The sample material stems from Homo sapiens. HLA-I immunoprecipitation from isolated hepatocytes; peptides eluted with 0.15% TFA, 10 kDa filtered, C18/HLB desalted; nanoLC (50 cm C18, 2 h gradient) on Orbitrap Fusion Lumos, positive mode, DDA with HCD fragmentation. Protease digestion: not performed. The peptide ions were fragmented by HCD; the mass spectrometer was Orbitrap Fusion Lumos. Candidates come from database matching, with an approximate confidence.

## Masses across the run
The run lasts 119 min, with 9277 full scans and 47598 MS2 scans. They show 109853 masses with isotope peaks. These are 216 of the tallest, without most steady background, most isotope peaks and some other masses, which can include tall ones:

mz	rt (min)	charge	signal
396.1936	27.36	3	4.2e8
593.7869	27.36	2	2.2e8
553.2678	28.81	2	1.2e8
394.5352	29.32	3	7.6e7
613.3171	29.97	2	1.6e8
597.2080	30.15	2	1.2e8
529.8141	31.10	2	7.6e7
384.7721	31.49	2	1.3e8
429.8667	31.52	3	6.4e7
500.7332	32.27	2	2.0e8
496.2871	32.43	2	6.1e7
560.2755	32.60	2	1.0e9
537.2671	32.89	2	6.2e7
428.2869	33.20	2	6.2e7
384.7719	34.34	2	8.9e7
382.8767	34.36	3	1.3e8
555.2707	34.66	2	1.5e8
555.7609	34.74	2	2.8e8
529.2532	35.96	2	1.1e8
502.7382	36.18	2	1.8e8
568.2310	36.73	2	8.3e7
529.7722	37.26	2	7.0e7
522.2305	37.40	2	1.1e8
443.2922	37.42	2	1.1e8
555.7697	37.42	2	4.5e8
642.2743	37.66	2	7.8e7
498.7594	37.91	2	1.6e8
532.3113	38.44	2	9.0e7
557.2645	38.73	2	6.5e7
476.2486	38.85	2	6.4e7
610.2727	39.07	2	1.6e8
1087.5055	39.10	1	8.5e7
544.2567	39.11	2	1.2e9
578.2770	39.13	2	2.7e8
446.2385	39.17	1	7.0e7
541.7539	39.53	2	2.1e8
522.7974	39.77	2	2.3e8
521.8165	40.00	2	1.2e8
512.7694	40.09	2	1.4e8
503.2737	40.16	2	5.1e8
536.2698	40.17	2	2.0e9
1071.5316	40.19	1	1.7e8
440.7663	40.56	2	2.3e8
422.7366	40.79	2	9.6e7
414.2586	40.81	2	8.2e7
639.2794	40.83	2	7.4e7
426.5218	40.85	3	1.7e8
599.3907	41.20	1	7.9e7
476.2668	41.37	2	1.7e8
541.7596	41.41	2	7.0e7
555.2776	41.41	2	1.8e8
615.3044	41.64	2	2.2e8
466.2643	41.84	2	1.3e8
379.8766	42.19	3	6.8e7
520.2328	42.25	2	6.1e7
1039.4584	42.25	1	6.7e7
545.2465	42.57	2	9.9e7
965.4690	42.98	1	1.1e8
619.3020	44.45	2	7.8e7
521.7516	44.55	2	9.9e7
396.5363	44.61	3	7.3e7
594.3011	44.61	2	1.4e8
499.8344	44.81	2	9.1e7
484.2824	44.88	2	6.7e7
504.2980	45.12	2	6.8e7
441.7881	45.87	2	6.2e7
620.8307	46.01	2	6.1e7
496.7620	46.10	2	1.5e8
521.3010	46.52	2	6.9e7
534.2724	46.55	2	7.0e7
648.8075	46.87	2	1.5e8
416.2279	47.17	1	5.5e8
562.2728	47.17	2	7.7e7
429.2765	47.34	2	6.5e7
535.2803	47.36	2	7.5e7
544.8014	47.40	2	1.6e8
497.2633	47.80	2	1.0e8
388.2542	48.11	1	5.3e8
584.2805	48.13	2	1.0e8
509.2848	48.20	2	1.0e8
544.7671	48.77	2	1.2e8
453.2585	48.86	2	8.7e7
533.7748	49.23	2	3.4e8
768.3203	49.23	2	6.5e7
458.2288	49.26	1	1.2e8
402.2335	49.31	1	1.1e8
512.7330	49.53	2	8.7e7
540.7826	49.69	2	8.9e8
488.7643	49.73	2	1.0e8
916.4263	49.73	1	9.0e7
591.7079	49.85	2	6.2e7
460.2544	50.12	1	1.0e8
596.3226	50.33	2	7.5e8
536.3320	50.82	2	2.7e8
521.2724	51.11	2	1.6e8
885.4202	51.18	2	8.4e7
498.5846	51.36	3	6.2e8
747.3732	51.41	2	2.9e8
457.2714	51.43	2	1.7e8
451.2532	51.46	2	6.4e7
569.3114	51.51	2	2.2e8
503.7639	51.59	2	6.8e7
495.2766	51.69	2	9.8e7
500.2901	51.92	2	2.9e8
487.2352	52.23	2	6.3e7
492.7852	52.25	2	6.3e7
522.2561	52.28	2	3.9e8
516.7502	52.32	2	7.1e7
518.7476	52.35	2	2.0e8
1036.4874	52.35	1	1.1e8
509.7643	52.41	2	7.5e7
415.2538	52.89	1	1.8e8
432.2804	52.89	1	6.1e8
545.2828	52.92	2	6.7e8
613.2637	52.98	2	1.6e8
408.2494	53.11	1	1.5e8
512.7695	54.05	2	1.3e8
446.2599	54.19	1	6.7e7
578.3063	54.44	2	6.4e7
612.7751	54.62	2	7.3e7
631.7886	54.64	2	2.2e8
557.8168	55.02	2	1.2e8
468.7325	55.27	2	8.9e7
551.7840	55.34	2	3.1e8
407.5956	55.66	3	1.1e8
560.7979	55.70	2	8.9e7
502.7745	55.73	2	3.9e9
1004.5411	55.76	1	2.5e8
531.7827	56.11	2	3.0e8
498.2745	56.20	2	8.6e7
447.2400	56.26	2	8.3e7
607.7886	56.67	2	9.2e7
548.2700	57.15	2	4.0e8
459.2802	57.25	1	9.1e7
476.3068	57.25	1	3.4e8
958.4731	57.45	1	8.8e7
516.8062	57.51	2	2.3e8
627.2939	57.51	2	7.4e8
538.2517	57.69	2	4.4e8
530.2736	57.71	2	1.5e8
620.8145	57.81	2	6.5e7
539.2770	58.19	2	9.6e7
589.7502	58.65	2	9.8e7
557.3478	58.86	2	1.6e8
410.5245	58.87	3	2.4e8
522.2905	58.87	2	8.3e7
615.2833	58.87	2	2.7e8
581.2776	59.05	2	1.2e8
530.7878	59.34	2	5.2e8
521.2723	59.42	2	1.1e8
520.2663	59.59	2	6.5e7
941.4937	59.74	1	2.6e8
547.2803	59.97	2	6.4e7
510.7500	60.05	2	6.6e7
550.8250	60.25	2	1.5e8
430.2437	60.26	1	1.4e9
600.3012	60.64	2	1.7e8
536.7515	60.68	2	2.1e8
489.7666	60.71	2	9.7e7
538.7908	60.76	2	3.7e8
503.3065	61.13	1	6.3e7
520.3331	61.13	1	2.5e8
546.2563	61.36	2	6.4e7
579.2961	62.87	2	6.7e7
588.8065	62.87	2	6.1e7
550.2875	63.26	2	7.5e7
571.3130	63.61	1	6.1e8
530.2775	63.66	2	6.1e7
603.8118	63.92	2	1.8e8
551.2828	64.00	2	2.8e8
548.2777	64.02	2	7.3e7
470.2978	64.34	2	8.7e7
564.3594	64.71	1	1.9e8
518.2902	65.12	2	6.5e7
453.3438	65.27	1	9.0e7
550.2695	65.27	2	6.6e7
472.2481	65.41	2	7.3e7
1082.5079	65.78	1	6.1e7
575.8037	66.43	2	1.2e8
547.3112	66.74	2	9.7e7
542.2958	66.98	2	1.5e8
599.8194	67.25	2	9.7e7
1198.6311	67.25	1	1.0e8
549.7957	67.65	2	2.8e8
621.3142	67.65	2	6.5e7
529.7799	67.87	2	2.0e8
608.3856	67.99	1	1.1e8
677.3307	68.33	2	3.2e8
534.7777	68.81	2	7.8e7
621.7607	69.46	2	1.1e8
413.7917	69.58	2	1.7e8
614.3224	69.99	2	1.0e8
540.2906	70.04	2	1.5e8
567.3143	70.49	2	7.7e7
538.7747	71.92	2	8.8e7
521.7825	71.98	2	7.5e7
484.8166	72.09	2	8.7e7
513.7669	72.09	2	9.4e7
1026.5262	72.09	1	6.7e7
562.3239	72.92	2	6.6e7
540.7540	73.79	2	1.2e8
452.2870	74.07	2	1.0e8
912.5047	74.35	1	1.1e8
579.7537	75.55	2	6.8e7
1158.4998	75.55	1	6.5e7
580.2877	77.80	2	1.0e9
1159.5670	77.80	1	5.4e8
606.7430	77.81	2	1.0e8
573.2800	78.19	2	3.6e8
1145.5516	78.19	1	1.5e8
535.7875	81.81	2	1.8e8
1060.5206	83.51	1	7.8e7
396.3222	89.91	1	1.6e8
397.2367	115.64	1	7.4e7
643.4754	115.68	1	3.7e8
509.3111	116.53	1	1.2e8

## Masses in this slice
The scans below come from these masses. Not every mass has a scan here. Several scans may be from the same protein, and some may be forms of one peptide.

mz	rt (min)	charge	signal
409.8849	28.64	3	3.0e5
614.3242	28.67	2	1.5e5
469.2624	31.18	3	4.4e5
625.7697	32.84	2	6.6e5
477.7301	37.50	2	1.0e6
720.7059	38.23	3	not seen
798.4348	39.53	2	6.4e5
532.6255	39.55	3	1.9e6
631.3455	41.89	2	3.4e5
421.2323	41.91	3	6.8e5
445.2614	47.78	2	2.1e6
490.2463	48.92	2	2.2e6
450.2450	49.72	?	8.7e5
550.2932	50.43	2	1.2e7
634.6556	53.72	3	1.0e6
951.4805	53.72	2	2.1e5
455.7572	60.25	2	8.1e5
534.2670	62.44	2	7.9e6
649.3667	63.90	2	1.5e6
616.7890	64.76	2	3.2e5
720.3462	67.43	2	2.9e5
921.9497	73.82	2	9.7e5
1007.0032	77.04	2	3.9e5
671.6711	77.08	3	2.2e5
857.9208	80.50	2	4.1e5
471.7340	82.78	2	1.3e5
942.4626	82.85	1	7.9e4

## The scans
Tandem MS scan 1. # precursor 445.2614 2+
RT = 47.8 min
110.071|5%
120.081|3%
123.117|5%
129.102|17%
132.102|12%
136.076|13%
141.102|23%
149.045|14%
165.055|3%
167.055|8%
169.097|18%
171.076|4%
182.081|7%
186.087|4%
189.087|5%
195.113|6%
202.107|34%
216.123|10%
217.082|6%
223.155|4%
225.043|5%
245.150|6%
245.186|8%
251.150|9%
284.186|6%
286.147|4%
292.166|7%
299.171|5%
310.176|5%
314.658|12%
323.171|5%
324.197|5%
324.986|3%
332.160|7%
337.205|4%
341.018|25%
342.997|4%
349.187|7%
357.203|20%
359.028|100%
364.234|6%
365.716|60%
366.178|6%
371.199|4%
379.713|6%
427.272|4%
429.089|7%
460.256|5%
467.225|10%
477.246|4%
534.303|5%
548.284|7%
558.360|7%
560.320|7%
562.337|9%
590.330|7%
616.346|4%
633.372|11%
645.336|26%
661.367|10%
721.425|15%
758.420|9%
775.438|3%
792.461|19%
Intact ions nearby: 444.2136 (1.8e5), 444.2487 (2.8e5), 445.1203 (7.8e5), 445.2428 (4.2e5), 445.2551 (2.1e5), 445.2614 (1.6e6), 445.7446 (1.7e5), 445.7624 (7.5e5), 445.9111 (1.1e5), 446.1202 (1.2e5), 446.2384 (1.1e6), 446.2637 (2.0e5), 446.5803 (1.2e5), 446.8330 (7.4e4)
Putative peptide: PAYKGQIL (99%)
Assigned peaks: {"645.336": "b6", "141.102": "a2", "792.461": "y7", "169.097": "b2", "721.425": "y6", "136.076": "Imm-Y", "314.658": "b6-NH3++", "132.102": "y1", "758.420": "b7", "245.186": "y2", "558.360": "y5", "349.187": "internal YKG", "332.160": "b3", "379.713": "b7++", "460.256": "b4", "323.171": "b6++", "299.171": "internal GQI", "371.199": "b7-NH3++", "477.246": "internal YKGQ", "775.438": "y7-NH3"}

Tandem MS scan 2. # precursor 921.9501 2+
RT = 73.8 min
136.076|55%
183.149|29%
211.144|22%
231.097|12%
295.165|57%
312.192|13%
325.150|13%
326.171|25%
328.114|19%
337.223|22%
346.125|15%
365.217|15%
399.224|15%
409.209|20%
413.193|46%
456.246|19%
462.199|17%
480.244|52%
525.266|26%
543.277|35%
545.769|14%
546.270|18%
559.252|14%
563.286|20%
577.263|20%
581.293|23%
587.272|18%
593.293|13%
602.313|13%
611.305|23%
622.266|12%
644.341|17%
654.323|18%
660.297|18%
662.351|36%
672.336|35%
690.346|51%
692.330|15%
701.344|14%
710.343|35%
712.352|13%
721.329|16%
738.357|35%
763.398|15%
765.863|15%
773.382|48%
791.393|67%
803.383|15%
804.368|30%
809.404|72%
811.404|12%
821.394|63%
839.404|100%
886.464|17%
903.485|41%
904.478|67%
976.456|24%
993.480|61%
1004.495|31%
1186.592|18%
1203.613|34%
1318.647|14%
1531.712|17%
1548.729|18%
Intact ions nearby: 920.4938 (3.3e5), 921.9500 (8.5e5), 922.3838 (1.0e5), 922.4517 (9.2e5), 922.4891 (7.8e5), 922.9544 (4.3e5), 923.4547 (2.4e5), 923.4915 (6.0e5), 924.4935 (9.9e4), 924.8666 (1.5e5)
Putative peptide: QFHPEVTPGPIDTEYL (99%)
Assigned peaks: {"839.404": "b7", "821.394": "b7-H2O", "993.480": "b9", "295.165": "y2", "136.076": "Imm-Y", "480.244": "internal PGPID", "413.193": "b3", "738.357": "b6", "710.343": "b13++", "1203.613": "b11", "1004.495": "y9", "326.171": "internal PEV", "976.456": "b9-NH3", "581.293": "internal PEVTPG", "328.114": "internal DTE-H2O", "1548.729": "b14", "1186.592": "b11-NH3", "546.270": "b10++ 13C", "1531.712": "b14-NH3", "721.329": "b6-NH3", "346.125": "internal DTE", "365.217": "internal PGPI", "765.863": "b14-H2O++", "1318.647": "b12", "701.344": "b13-H2O++", "545.769": "b10++", "602.313": "b11++", "622.266": "b5-NH3", "811.404": "a7"}

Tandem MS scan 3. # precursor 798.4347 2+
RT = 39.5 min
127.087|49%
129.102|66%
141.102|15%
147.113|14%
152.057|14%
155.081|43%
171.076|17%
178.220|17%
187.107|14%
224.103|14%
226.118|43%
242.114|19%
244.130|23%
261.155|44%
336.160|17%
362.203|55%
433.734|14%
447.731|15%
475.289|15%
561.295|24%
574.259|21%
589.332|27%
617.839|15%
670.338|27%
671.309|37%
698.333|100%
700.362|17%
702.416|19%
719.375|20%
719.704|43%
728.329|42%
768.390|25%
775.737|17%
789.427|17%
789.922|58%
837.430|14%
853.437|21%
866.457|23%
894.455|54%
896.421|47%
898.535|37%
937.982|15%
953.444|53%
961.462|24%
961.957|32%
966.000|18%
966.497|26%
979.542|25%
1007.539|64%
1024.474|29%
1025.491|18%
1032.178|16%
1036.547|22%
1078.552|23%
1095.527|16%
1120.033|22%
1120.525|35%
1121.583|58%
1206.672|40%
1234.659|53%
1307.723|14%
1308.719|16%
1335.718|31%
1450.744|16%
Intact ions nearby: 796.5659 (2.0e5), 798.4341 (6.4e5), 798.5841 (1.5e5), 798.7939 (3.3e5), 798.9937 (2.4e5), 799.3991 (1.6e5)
Putative peptide: NRGQNQPVLNITNK (99%)
Assigned peaks: {"698.333": "b6", "129.102": "y1-H2O", "1007.539": "b9", "789.922": "precursor-NH3++", "1121.583": "b10", "362.203": "y3", "894.455": "b8", "1234.659": "b11", "261.155": "y2", "1206.672": "a11", "898.535": "y8", "1335.718": "b12", "589.332": "y5", "670.338": "a6", "979.542": "a9", "561.295": "b10++", "244.130": "y2-NH3", "866.457": "a8", "702.416": "y6", "789.427": "precursor-H2O++", "1308.719": "a12 13C", "447.731": "b8++", "475.289": "y4", "617.839": "b11++", "147.113": "y1", "1307.723": "a12"}

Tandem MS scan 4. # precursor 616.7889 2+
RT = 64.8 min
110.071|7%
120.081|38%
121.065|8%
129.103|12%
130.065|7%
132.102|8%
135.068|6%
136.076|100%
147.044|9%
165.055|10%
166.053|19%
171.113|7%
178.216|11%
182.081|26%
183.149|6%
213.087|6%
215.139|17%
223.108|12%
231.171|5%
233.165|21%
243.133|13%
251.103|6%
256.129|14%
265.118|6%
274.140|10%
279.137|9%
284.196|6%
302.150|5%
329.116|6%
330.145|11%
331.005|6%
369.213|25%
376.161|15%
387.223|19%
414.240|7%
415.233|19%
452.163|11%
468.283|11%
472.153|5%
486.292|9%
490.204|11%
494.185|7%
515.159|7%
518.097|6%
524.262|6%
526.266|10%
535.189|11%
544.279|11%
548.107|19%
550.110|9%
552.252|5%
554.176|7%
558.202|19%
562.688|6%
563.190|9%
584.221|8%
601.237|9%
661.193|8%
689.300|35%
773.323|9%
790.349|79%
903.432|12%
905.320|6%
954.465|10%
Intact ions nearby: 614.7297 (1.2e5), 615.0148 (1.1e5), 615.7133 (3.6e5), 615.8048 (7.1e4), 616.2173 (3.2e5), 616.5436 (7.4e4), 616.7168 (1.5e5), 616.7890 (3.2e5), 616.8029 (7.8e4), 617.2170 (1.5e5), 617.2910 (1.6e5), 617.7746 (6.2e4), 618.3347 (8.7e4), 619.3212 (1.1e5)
Putative peptide: [Gln->pyro-Glu]-QAFITAQNHGY (99%)
Assigned peaks: {"136.076": "Imm-Y", "790.349": "y7", "120.081": "Imm-F", "689.300": "y6", "182.081": "y1", "215.139": "internal IT", "376.161": "y3", "903.432": "y8", "330.145": "b3", "490.204": "y4", "544.279": "b5", "526.266": "b5-H2O", "601.237": "y5-NH3", "773.323": "y7-NH3", "110.071": "Imm-H", "302.150": "a3"}

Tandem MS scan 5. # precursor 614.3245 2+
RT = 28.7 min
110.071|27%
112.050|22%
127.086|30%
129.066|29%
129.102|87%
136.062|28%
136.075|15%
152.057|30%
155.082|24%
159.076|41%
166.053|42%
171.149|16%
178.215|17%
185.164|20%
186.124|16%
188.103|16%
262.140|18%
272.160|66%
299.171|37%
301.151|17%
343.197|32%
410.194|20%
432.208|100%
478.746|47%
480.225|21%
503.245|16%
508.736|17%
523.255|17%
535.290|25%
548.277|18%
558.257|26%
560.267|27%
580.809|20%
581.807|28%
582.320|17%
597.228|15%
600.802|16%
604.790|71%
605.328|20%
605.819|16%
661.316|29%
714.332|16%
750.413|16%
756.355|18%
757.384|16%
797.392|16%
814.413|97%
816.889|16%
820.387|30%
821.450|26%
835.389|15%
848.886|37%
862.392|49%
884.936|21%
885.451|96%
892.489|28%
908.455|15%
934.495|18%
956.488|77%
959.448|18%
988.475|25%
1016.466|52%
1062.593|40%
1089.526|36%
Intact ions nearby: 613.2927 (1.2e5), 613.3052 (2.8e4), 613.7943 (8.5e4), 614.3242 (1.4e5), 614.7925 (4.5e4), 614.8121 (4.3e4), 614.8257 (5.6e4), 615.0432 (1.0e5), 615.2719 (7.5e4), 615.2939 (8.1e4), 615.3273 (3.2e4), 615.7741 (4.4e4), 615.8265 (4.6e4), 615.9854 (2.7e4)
Putative peptide: TGLAAGAKTYKM[Oxidation] (99%)
Assigned peaks: {"814.413": "y7", "885.451": "y8", "956.488": "y9", "272.160": "b3", "478.746": "y9++", "166.053": "y1", "159.076": "b2", "1062.593": "b11", "343.197": "b4", "892.489": "y9-CH4SO", "821.450": "y8-CH4SO", "558.257": "y4", "535.290": "y10++", "934.495": "b10", "582.320": "precursor-CH4SO++", "757.384": "y6", "750.413": "y7-CH4SO", "797.392": "y7-NH3", "136.075": "Imm-Y"}

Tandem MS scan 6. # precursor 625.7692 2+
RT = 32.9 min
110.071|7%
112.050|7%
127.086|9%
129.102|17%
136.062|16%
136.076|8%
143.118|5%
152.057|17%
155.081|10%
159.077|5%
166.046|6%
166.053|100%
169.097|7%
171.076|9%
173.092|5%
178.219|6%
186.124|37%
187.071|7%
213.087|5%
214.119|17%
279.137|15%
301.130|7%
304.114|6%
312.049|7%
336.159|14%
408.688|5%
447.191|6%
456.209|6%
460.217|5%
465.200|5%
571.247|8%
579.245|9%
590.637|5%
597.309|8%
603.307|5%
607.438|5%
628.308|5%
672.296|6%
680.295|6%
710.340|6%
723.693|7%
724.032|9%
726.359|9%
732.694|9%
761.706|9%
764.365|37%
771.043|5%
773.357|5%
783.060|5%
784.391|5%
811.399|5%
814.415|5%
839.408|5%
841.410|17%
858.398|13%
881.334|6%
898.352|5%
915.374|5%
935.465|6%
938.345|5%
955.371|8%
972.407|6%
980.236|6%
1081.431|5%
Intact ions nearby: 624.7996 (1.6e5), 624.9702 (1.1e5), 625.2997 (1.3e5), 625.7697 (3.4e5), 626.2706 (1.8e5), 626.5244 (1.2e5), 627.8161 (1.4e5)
Putative peptide: NVNDQTNEGIM[Oxidation] (99%)
Assigned peaks: {"166.053": "y1", "186.124": "a2", "214.119": "b2", "279.137": "y2", "336.159": "y3", "579.245": "y5", "571.247": "b5", "955.371": "b9-NH3", "672.296": "b6", "680.295": "y6", "972.407": "b9", "447.191": "y4-H2O", "898.352": "b8-NH3", "465.200": "y4", "915.374": "b8"}

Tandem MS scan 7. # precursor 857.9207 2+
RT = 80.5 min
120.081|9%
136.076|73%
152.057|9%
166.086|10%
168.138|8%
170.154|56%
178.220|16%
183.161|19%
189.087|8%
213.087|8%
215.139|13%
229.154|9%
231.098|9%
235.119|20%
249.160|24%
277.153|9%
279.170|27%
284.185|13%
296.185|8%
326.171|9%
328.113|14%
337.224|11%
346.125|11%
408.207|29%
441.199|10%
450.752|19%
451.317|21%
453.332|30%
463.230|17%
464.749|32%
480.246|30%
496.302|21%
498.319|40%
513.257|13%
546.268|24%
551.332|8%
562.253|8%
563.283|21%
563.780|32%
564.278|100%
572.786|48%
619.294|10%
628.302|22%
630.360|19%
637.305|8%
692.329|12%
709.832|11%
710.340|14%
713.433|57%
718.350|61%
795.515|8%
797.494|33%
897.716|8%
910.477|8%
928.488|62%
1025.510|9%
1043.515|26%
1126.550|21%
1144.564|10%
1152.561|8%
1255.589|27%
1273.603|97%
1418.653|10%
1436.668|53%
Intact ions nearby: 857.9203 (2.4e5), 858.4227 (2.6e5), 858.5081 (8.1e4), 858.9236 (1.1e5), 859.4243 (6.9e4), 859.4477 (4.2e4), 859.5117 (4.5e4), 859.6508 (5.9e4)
Putative peptide: HPEVTPGPIDTEYLF (99%)
Assigned peaks: {"564.278": "b5", "1273.603": "b12", "136.076": "Imm-Y", "928.488": "b9", "718.350": "b7", "1436.668": "b13", "572.786": "b11++", "563.780": "b11-H2O++", "464.749": "b9++", "480.246": "internal PGPID", "408.207": "b8++", "279.170": "y2", "1255.589": "b12-H2O", "1043.515": "b10", "249.160": "internal YL-CO", "546.268": "b5-H2O", "628.302": "b12-H2O++", "1126.550": "b11-H2O", "235.119": "b2", "463.230": "b4", "328.113": "internal DTE-H2O", "710.340": "b13-H2O++ 13C", "513.257": "b10-H2O++", "346.125": "internal DTE", "709.832": "b13-H2O++", "1418.653": "b13-H2O", "1144.564": "b11", "166.086": "y1", "231.098": "internal TE", "326.171": "internal PEV", "1025.510": "b10-H2O", "120.081": "Imm-F", "277.153": "internal YL", "637.305": "b12++", "910.477": "b9-H2O", "213.087": "internal TE-H2O"}

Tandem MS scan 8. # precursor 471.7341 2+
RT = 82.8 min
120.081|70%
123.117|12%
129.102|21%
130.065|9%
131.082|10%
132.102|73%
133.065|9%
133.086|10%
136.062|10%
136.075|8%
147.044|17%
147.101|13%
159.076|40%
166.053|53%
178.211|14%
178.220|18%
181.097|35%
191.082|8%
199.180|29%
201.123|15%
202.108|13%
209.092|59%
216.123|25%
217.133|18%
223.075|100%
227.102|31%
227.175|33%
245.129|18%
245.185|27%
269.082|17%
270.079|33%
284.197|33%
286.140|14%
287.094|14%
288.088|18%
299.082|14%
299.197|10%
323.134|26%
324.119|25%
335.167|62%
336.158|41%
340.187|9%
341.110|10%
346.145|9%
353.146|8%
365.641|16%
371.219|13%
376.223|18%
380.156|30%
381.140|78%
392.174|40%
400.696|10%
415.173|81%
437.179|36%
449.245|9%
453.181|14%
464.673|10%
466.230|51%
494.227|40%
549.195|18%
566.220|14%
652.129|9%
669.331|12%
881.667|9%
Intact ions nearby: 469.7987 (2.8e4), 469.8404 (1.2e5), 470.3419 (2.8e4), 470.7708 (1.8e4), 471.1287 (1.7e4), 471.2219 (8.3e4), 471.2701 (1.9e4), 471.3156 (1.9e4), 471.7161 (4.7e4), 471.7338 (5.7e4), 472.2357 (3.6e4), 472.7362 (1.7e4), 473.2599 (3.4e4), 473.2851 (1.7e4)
Putative peptide: [Gln->pyro-Glu]-QPDGLILGM[Oxidation] (99%)
Assigned peaks: {"223.075": "y2", "381.140": "b4", "209.092": "b2", "166.053": "y1", "466.230": "a5", "336.158": "y3", "494.227": "b5", "159.076": "y2-CH4SO", "181.097": "a2", "284.197": "internal GLI", "324.119": "b3", "286.140": "internal DGL", "449.245": "y4", "191.082": "b2-H2O", "353.146": "a4"}

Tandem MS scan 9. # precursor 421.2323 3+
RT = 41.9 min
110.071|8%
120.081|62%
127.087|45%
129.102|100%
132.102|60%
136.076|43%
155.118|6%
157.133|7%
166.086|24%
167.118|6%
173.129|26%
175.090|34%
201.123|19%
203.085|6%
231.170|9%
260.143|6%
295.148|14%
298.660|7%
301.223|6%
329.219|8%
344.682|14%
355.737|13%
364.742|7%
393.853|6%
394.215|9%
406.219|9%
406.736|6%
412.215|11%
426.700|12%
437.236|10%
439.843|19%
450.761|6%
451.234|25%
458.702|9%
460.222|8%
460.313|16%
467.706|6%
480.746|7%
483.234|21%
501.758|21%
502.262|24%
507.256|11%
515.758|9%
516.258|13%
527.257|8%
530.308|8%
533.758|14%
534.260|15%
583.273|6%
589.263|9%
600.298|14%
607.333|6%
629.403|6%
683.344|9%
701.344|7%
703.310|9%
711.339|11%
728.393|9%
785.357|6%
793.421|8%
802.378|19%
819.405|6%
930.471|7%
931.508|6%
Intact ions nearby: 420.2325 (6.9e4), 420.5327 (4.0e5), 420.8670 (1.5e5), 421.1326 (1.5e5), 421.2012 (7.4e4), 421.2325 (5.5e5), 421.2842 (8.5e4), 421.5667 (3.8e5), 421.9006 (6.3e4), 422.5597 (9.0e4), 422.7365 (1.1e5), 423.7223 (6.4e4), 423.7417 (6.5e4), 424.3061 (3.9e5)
Putative peptide: AMKEENVKTVL (99%)
Assigned peaks: {"132.102": "y1", "175.090": "a2", "802.378": "b7", "460.313": "y4", "516.258": "b9++", "507.256": "b9-H2O++", "589.263": "b5", "703.310": "b6", "231.170": "y2", "460.222": "b4", "329.219": "internal VKT", "530.308": "y9++", "930.471": "b8", "931.508": "y8", "785.357": "b7-NH3", "203.085": "b2"}

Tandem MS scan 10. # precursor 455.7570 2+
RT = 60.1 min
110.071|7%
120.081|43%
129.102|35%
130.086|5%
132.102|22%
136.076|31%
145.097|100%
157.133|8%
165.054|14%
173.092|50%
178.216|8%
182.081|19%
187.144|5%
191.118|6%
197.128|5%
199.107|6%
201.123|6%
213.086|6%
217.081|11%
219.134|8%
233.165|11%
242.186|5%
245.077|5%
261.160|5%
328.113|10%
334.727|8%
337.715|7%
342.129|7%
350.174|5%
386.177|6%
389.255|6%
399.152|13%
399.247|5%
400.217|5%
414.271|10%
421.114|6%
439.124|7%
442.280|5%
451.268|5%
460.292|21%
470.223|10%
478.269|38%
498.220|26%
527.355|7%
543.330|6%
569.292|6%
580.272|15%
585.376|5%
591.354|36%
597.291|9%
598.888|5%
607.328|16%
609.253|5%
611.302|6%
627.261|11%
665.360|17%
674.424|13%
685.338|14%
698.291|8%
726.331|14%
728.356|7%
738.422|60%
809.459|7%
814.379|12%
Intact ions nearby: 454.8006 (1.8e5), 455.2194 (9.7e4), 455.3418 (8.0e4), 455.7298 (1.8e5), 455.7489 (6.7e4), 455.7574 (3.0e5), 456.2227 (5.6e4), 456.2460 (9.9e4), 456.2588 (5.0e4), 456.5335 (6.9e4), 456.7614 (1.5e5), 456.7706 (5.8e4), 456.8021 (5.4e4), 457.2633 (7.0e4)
Putative peptide: TAFLKAM[Oxidation]L (99%)
Assigned peaks: {"145.097": "a2", "738.422": "y6", "173.092": "b2", "120.081": "Imm-F", "478.269": "y4", "591.354": "y5", "132.102": "y1", "460.292": "internal AFLK", "674.424": "y6-CH4SO", "233.165": "internal FL-CO", "414.271": "y4-CH4SO", "809.459": "y7", "527.355": "y5-CH4SO", "543.330": "b5-H2O", "389.255": "internal FLK", "242.186": "internal LK", "350.174": "y3", "261.160": "internal FL"}

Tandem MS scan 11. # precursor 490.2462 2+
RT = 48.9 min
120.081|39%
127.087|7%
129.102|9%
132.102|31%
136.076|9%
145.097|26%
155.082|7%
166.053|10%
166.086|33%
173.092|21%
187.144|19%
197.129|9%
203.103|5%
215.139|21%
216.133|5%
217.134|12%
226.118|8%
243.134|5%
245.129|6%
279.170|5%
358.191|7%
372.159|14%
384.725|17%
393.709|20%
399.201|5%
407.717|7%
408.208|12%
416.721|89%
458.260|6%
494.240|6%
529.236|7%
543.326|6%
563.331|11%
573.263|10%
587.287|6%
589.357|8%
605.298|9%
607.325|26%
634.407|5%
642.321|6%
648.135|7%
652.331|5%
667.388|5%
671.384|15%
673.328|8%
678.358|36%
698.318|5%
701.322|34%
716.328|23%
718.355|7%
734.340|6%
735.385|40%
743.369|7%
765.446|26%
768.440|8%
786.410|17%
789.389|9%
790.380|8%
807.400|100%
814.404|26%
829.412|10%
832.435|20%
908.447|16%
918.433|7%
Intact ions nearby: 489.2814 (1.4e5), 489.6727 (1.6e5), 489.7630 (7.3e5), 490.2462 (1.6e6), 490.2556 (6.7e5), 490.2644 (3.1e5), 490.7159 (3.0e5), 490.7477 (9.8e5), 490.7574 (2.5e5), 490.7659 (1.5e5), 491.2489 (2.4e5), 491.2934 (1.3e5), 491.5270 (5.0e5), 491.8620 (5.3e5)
Putative peptide: ATEDRQLF (99%)
Assigned peaks: {"807.400": "y6", "120.081": "Imm-F", "678.358": "y5", "701.322": "b6", "166.086": "y1", "814.404": "b7", "145.097": "a2", "173.092": "b2", "786.410": "a7", "908.447": "y7", "563.331": "y4", "573.263": "b5", "789.389": "y6-H2O", "790.380": "y6-NH3", "673.328": "a6", "529.236": "internal EDRQ", "155.082": "b2-H2O", "279.170": "y2"}

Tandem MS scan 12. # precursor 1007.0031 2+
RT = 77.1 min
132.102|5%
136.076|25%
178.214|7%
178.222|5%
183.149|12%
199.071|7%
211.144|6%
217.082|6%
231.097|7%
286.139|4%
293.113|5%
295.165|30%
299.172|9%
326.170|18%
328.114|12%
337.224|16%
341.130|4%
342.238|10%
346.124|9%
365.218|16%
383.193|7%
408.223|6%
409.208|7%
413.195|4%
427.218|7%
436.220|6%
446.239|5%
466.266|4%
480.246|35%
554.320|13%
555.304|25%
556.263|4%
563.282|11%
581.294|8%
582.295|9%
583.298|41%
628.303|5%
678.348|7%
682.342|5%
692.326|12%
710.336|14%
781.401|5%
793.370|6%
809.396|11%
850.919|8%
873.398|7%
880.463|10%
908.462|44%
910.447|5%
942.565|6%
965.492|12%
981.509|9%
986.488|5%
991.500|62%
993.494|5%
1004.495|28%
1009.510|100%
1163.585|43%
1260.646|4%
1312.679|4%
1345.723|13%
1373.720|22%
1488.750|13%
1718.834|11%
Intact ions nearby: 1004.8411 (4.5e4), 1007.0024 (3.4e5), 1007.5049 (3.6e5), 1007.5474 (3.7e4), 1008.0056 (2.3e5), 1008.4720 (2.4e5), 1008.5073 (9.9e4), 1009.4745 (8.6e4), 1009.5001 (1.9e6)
Against scan 2, the neutral mass is about 170.11 Da heavier. Recurring here: that scan's y2 and y9. Shifted by that mass: scan 2's b3 to 583.298 (b5 here), b6 to 908.462 (b8 here), b7 to 1009.510 (b9 here), b9 to 1163.585 (b11 here), b11 to 1373.720 (b13 here).
Putative peptide: AVQFHPEVTPGPIDTEYL (99%)
Assigned peaks: {"1009.510": "b9", "991.500": "b9-H2O", "908.462": "b8", "1163.585": "b11", "583.298": "b5", "480.246": "internal PGPID", "295.165": "y2", "1004.495": "y9", "136.076": "Imm-Y", "555.304": "a5", "1373.720": "b13", "326.170": "internal PEV", "365.218": "internal PGPI", "1345.723": "a13", "1488.750": "b14", "183.149": "internal PI-CO", "328.114": "internal DTE-H2O", "809.396": "b7", "1718.834": "b16", "880.463": "a8", "346.124": "internal DTE", "299.172": "b3", "582.295": "b11++", "981.509": "a9", "581.294": "internal PEVTPG", "850.919": "b16-H2O++", "383.193": "internal GPID", "199.071": "internal DT-H2O", "427.218": "internal PEVT", "231.097": "internal TE", "217.082": "internal DT", "211.144": "internal PI", "986.488": "y9-H2O", "132.102": "y1", "781.401": "a7", "293.113": "internal EY", "446.239": "b4", "1260.646": "b12", "556.263": "internal PIDTE", "413.195": "internal QFH"}

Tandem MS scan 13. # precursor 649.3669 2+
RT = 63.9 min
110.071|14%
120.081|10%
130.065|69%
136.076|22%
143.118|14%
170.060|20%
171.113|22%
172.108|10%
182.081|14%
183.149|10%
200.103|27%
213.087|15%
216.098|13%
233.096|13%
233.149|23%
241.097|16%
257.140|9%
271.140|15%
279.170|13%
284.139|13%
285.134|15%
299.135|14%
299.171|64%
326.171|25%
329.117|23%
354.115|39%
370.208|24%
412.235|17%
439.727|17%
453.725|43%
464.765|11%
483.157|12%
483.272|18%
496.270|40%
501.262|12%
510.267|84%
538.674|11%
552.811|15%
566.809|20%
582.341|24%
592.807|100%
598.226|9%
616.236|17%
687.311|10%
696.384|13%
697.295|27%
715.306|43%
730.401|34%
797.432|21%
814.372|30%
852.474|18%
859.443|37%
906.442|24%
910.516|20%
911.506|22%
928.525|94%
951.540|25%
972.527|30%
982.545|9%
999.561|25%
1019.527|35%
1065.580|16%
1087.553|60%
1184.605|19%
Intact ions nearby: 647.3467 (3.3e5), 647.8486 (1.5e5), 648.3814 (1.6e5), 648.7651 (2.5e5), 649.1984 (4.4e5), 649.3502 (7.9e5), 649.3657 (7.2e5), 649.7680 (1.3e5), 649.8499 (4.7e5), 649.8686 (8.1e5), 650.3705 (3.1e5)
Putative peptide: VAQAPWKAVNTL (99%)
Assigned peaks: {"928.525": "y8", "299.171": "b3", "951.540": "b9", "999.561": "y9", "370.208": "b4", "582.341": "internal PWKAV", "233.149": "y2", "171.113": "b2", "911.506": "y8-NH3", "910.516": "y8-H2O", "852.474": "b8", "483.272": "internal APWK", "412.235": "internal PWK", "1065.580": "b10", "271.140": "internal AQA", "143.118": "a2", "696.384": "internal PWKAVN", "464.765": "y8++"}

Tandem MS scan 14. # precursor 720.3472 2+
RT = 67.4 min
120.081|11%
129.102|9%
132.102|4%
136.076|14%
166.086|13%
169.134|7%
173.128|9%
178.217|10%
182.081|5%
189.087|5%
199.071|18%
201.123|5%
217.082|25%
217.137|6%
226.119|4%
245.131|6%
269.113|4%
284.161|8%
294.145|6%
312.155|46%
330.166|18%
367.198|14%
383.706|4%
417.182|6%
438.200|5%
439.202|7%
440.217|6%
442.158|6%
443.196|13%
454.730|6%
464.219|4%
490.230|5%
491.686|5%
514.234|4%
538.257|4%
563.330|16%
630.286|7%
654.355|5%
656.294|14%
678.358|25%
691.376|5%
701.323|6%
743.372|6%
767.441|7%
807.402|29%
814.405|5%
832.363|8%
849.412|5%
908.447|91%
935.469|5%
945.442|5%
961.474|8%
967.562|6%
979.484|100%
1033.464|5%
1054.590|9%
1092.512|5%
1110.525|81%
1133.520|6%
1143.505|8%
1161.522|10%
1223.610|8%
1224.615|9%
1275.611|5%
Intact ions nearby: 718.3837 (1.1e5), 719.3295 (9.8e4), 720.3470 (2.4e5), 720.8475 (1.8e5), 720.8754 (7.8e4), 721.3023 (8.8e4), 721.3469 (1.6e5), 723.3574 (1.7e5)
Compared with scan 11, this peptide measures about 460.20 Da heavier. Recurring here: scan 11's y1, y4, y5, y6 and y7. Moved by the same mass: that scan's b5 to 1033.464 (b9 here), b6 to 1161.522 (b10 here).
Putative peptide: ESIMATEDRQLF (99%)
Assigned peaks: {"979.484": "y8", "908.447": "y7", "1110.525": "y9", "312.155": "b3-H2O", "807.402": "y6", "217.082": "b2", "678.358": "y5", "199.071": "b2-H2O", "330.166": "b3", "563.330": "y4", "166.086": "y1", "443.196": "b4-H2O", "120.081": "Imm-F", "1161.522": "b10", "1224.615": "y10 13C", "173.128": "internal SI-CO", "1223.610": "y10", "961.474": "y8-H2O", "1143.505": "b10-H2O", "245.131": "internal IM", "1133.520": "a10", "454.730": "y7++", "217.137": "internal IM-CO", "189.087": "a2", "201.123": "internal SI", "1033.464": "b9", "1092.512": "y9-H2O", "514.234": "b5-H2O"}

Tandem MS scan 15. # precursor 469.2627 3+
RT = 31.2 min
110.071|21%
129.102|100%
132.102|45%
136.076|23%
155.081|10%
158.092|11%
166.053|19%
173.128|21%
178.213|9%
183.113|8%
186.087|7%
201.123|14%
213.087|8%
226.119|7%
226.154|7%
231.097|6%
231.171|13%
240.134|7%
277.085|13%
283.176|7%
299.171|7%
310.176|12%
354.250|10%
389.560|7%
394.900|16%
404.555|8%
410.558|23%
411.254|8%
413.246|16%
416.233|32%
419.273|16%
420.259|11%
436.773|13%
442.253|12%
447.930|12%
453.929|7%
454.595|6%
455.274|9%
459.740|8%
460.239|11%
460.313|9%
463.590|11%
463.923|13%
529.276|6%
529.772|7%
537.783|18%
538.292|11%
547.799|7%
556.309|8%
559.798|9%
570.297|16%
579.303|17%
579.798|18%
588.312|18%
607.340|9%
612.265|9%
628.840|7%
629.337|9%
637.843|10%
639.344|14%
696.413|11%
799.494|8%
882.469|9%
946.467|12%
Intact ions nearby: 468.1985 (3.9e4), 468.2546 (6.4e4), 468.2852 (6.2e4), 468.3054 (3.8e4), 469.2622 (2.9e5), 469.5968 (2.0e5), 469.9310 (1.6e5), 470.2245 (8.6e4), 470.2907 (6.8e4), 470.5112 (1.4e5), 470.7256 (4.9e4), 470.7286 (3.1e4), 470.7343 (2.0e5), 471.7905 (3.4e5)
Against scan 9, this peptide measures about 144.09 Da heavier. Shared peaks include scan 9's y1, y2 and y4. Moved by the same mass, divided by the ion's charge: that scan's b7 to 946.467 (b8 here), b9++ to 588.312 (b10++ here).
Putative peptide: KAM[Oxidation]KEENVKTVL (90%)
Assigned peaks: {"132.102": "y1", "579.798": "b10-NH3++", "588.312": "b10++", "537.783": "b9++", "579.303": "b10-H2O++", "639.344": "y11++", "231.171": "y2", "463.923": "precursor-NH3+++ 13C", "447.930": "precursor-CH4SO+++", "946.467": "b8", "463.590": "precursor-NH3+++", "637.843": "b11++", "629.337": "b11-H2O++ 13C", "607.340": "y11-CH4SO++", "882.469": "b8-CH4SO", "460.313": "y4", "183.113": "b2-NH3", "283.176": "b3-CH4SO", "628.840": "b11-H2O++", "529.276": "b9-NH3++"}

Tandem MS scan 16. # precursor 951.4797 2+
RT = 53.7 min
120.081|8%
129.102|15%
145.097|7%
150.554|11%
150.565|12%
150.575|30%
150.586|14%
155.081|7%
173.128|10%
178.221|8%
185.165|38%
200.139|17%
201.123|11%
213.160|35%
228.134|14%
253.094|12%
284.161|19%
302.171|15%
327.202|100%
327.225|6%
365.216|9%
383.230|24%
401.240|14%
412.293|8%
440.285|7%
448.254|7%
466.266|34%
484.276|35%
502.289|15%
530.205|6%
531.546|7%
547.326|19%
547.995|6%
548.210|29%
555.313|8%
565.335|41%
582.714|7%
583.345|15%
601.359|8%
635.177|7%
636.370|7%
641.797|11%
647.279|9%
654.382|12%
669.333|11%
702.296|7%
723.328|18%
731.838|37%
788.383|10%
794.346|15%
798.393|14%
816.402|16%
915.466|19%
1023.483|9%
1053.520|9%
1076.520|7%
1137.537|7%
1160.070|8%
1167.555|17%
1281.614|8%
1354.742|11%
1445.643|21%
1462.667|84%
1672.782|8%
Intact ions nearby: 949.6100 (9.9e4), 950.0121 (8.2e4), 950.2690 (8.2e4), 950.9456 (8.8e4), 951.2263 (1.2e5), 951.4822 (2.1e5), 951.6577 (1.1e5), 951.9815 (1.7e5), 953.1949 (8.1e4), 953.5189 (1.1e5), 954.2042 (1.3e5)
Putative peptide: VINLPNNNTKFVHDNY (99%)
Assigned peaks: {"327.202": "b3", "1462.667": "y12", "185.165": "a2", "731.838": "y12++", "213.160": "b2", "548.210": "y4", "1445.643": "y12-NH3", "723.328": "y12-NH3++", "200.139": "internal IN-CO", "794.346": "y6", "228.134": "internal IN", "253.094": "internal HD", "669.333": "internal PNNNTK", "1354.742": "b12", "788.383": "y13++", "647.279": "y5", "1023.483": "y8", "120.081": "Imm-F", "412.293": "a4", "1672.782": "y14-NH3", "1137.537": "y9", "440.285": "b4", "530.205": "y4-H2O"}

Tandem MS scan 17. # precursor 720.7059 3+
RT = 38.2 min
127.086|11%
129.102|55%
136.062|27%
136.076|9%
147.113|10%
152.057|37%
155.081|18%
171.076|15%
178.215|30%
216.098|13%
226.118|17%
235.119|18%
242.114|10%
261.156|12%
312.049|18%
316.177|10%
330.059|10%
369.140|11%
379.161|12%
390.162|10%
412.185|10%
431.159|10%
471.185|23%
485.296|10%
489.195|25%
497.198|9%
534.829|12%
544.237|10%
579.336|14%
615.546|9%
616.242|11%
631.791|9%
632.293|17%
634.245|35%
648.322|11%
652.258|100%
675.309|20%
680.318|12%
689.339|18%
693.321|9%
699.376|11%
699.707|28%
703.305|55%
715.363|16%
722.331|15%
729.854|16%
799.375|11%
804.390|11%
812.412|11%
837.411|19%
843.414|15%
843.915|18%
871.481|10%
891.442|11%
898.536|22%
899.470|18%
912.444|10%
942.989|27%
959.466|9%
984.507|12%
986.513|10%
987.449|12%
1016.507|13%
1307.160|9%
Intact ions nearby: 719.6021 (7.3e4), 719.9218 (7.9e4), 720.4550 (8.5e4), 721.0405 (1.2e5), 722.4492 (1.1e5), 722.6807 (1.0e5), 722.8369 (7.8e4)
Against scan 3, the neutral mass is about 564.24 Da heavier. Recurring here: that scan's y1, y2 and y8. Shifted by that mass, divided by the ion's charge: that scan's b8++ to 729.854 (b13++ here), b10++ to 843.414 (b15++ here).
Putative peptide: KM[Oxidation]SMANRGQNQPVLNITNK (85%) or none of these (15%)
Assigned peaks: {"129.102": "y1-H2O", "942.989": "y17++", "898.536": "y8", "899.470": "y16++", "843.915": "b15++ 13C", "729.854": "b13++", "843.414": "b15++", "1016.507": "y18++", "680.318": "b12++", "984.507": "y18-CH4SO++", "261.156": "y2", "699.376": "precursor-CH4SO+++", "891.442": "b16-NH3++", "147.113": "y1", "631.791": "b11++"}

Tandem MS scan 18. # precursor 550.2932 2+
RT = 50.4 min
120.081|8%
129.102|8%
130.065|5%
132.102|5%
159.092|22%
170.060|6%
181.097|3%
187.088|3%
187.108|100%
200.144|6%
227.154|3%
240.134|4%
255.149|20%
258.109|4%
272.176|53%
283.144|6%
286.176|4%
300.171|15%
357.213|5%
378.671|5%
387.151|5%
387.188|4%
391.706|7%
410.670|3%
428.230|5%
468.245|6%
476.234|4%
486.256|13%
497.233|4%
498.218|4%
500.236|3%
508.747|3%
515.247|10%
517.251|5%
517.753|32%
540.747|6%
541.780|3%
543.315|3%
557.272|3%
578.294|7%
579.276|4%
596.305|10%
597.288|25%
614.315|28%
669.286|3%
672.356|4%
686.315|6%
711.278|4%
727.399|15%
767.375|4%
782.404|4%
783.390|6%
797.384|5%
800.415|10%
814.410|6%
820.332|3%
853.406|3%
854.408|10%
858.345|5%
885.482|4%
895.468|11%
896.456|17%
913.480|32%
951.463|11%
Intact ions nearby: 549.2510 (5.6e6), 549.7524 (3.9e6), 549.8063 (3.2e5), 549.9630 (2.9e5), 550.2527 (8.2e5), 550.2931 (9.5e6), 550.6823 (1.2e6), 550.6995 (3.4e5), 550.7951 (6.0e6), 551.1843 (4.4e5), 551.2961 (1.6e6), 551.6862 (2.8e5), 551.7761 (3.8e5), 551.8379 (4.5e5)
Putative peptide: WLQEEKVPA (99%)
Assigned peaks: {"187.108": "y2", "272.176": "a2", "913.480": "b7", "159.092": "Imm-W", "896.456": "b7-NH3", "300.171": "b2", "486.256": "internal EEKV", "895.468": "b7-H2O", "800.415": "y7", "515.247": "internal QEEK", "391.706": "y7-H2O++", "814.410": "b6", "686.315": "b5", "783.390": "y7-NH3", "428.230": "b3", "387.151": "internal QEE", "357.213": "internal EKV", "797.384": "b6-NH3", "672.356": "y6", "782.404": "y7-H2O", "258.109": "internal QE", "286.176": "y3", "885.482": "a7", "387.188": "internal EEK", "669.286": "b5-NH3", "541.780": "precursor-NH3++", "557.272": "b4", "543.315": "y5", "500.236": "internal LQEE"}

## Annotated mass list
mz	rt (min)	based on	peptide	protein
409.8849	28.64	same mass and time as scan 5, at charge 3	TGLAAGAKTYKM[Oxidation]	CPS1
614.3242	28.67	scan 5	TGLAAGAKTYKM[Oxidation]	CPS1
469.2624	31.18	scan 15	KAM[Oxidation]KEENVKTVL	CPS1
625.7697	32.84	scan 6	NVNDQTNEGIM[Oxidation]	CPS1
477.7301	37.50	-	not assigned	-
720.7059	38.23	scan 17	KM[Oxidation]SMANRGQNQPVLNITNK	CPS1
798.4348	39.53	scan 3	NRGQNQPVLNITNK	CPS1
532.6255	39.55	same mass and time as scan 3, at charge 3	NRGQNQPVLNITNK	CPS1
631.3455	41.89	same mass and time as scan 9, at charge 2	AMKEENVKTVL	CPS1
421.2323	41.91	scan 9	AMKEENVKTVL	CPS1
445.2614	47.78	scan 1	PAYKGQIL	CPS1
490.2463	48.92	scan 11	ATEDRQLF	CPS1
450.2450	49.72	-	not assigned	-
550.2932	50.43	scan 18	WLQEEKVPA	CPS1
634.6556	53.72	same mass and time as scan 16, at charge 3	VINLPNNNTKFVHDNY	CPS1
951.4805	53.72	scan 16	VINLPNNNTKFVHDNY	CPS1
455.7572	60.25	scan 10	TAFLKAM[Oxidation]L	CPS1
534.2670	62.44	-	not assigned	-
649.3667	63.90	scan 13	VAQAPWKAVNTL	CPS1
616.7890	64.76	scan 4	[Gln->pyro-Glu]-QAFITAQNHGY	CPS1
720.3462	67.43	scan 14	ESIMATEDRQLF	CPS1
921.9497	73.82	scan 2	QFHPEVTPGPIDTEYL	CPS1
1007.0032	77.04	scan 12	AVQFHPEVTPGPIDTEYL	CPS1
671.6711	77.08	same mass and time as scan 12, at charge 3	AVQFHPEVTPGPIDTEYL	CPS1
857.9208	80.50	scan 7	HPEVTPGPIDTEYLF	CPS1
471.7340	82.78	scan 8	[Gln->pyro-Glu]-QPDGLILGM[Oxidation]	CPS1
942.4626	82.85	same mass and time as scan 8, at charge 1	[Gln->pyro-Glu]-QPDGLILGM[Oxidation]	CPS1

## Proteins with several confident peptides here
- Scans 1, 2, 3, 4, 5, 6, 7, 8, 9, 10, 11, 12, 13, 14, 15, 16, 17 and 18: 18 peptides of Carbamoyl-phosphate synthase [ammonia], mitochondrial (CPS1, P31327). These scans cover residues 87-94, 152-160, 300-339, 355-365, 373-391, 450-461, 500-508, 539-550, 1101-1112, 1344-1351 and 1435-1450 of its 1500 residues.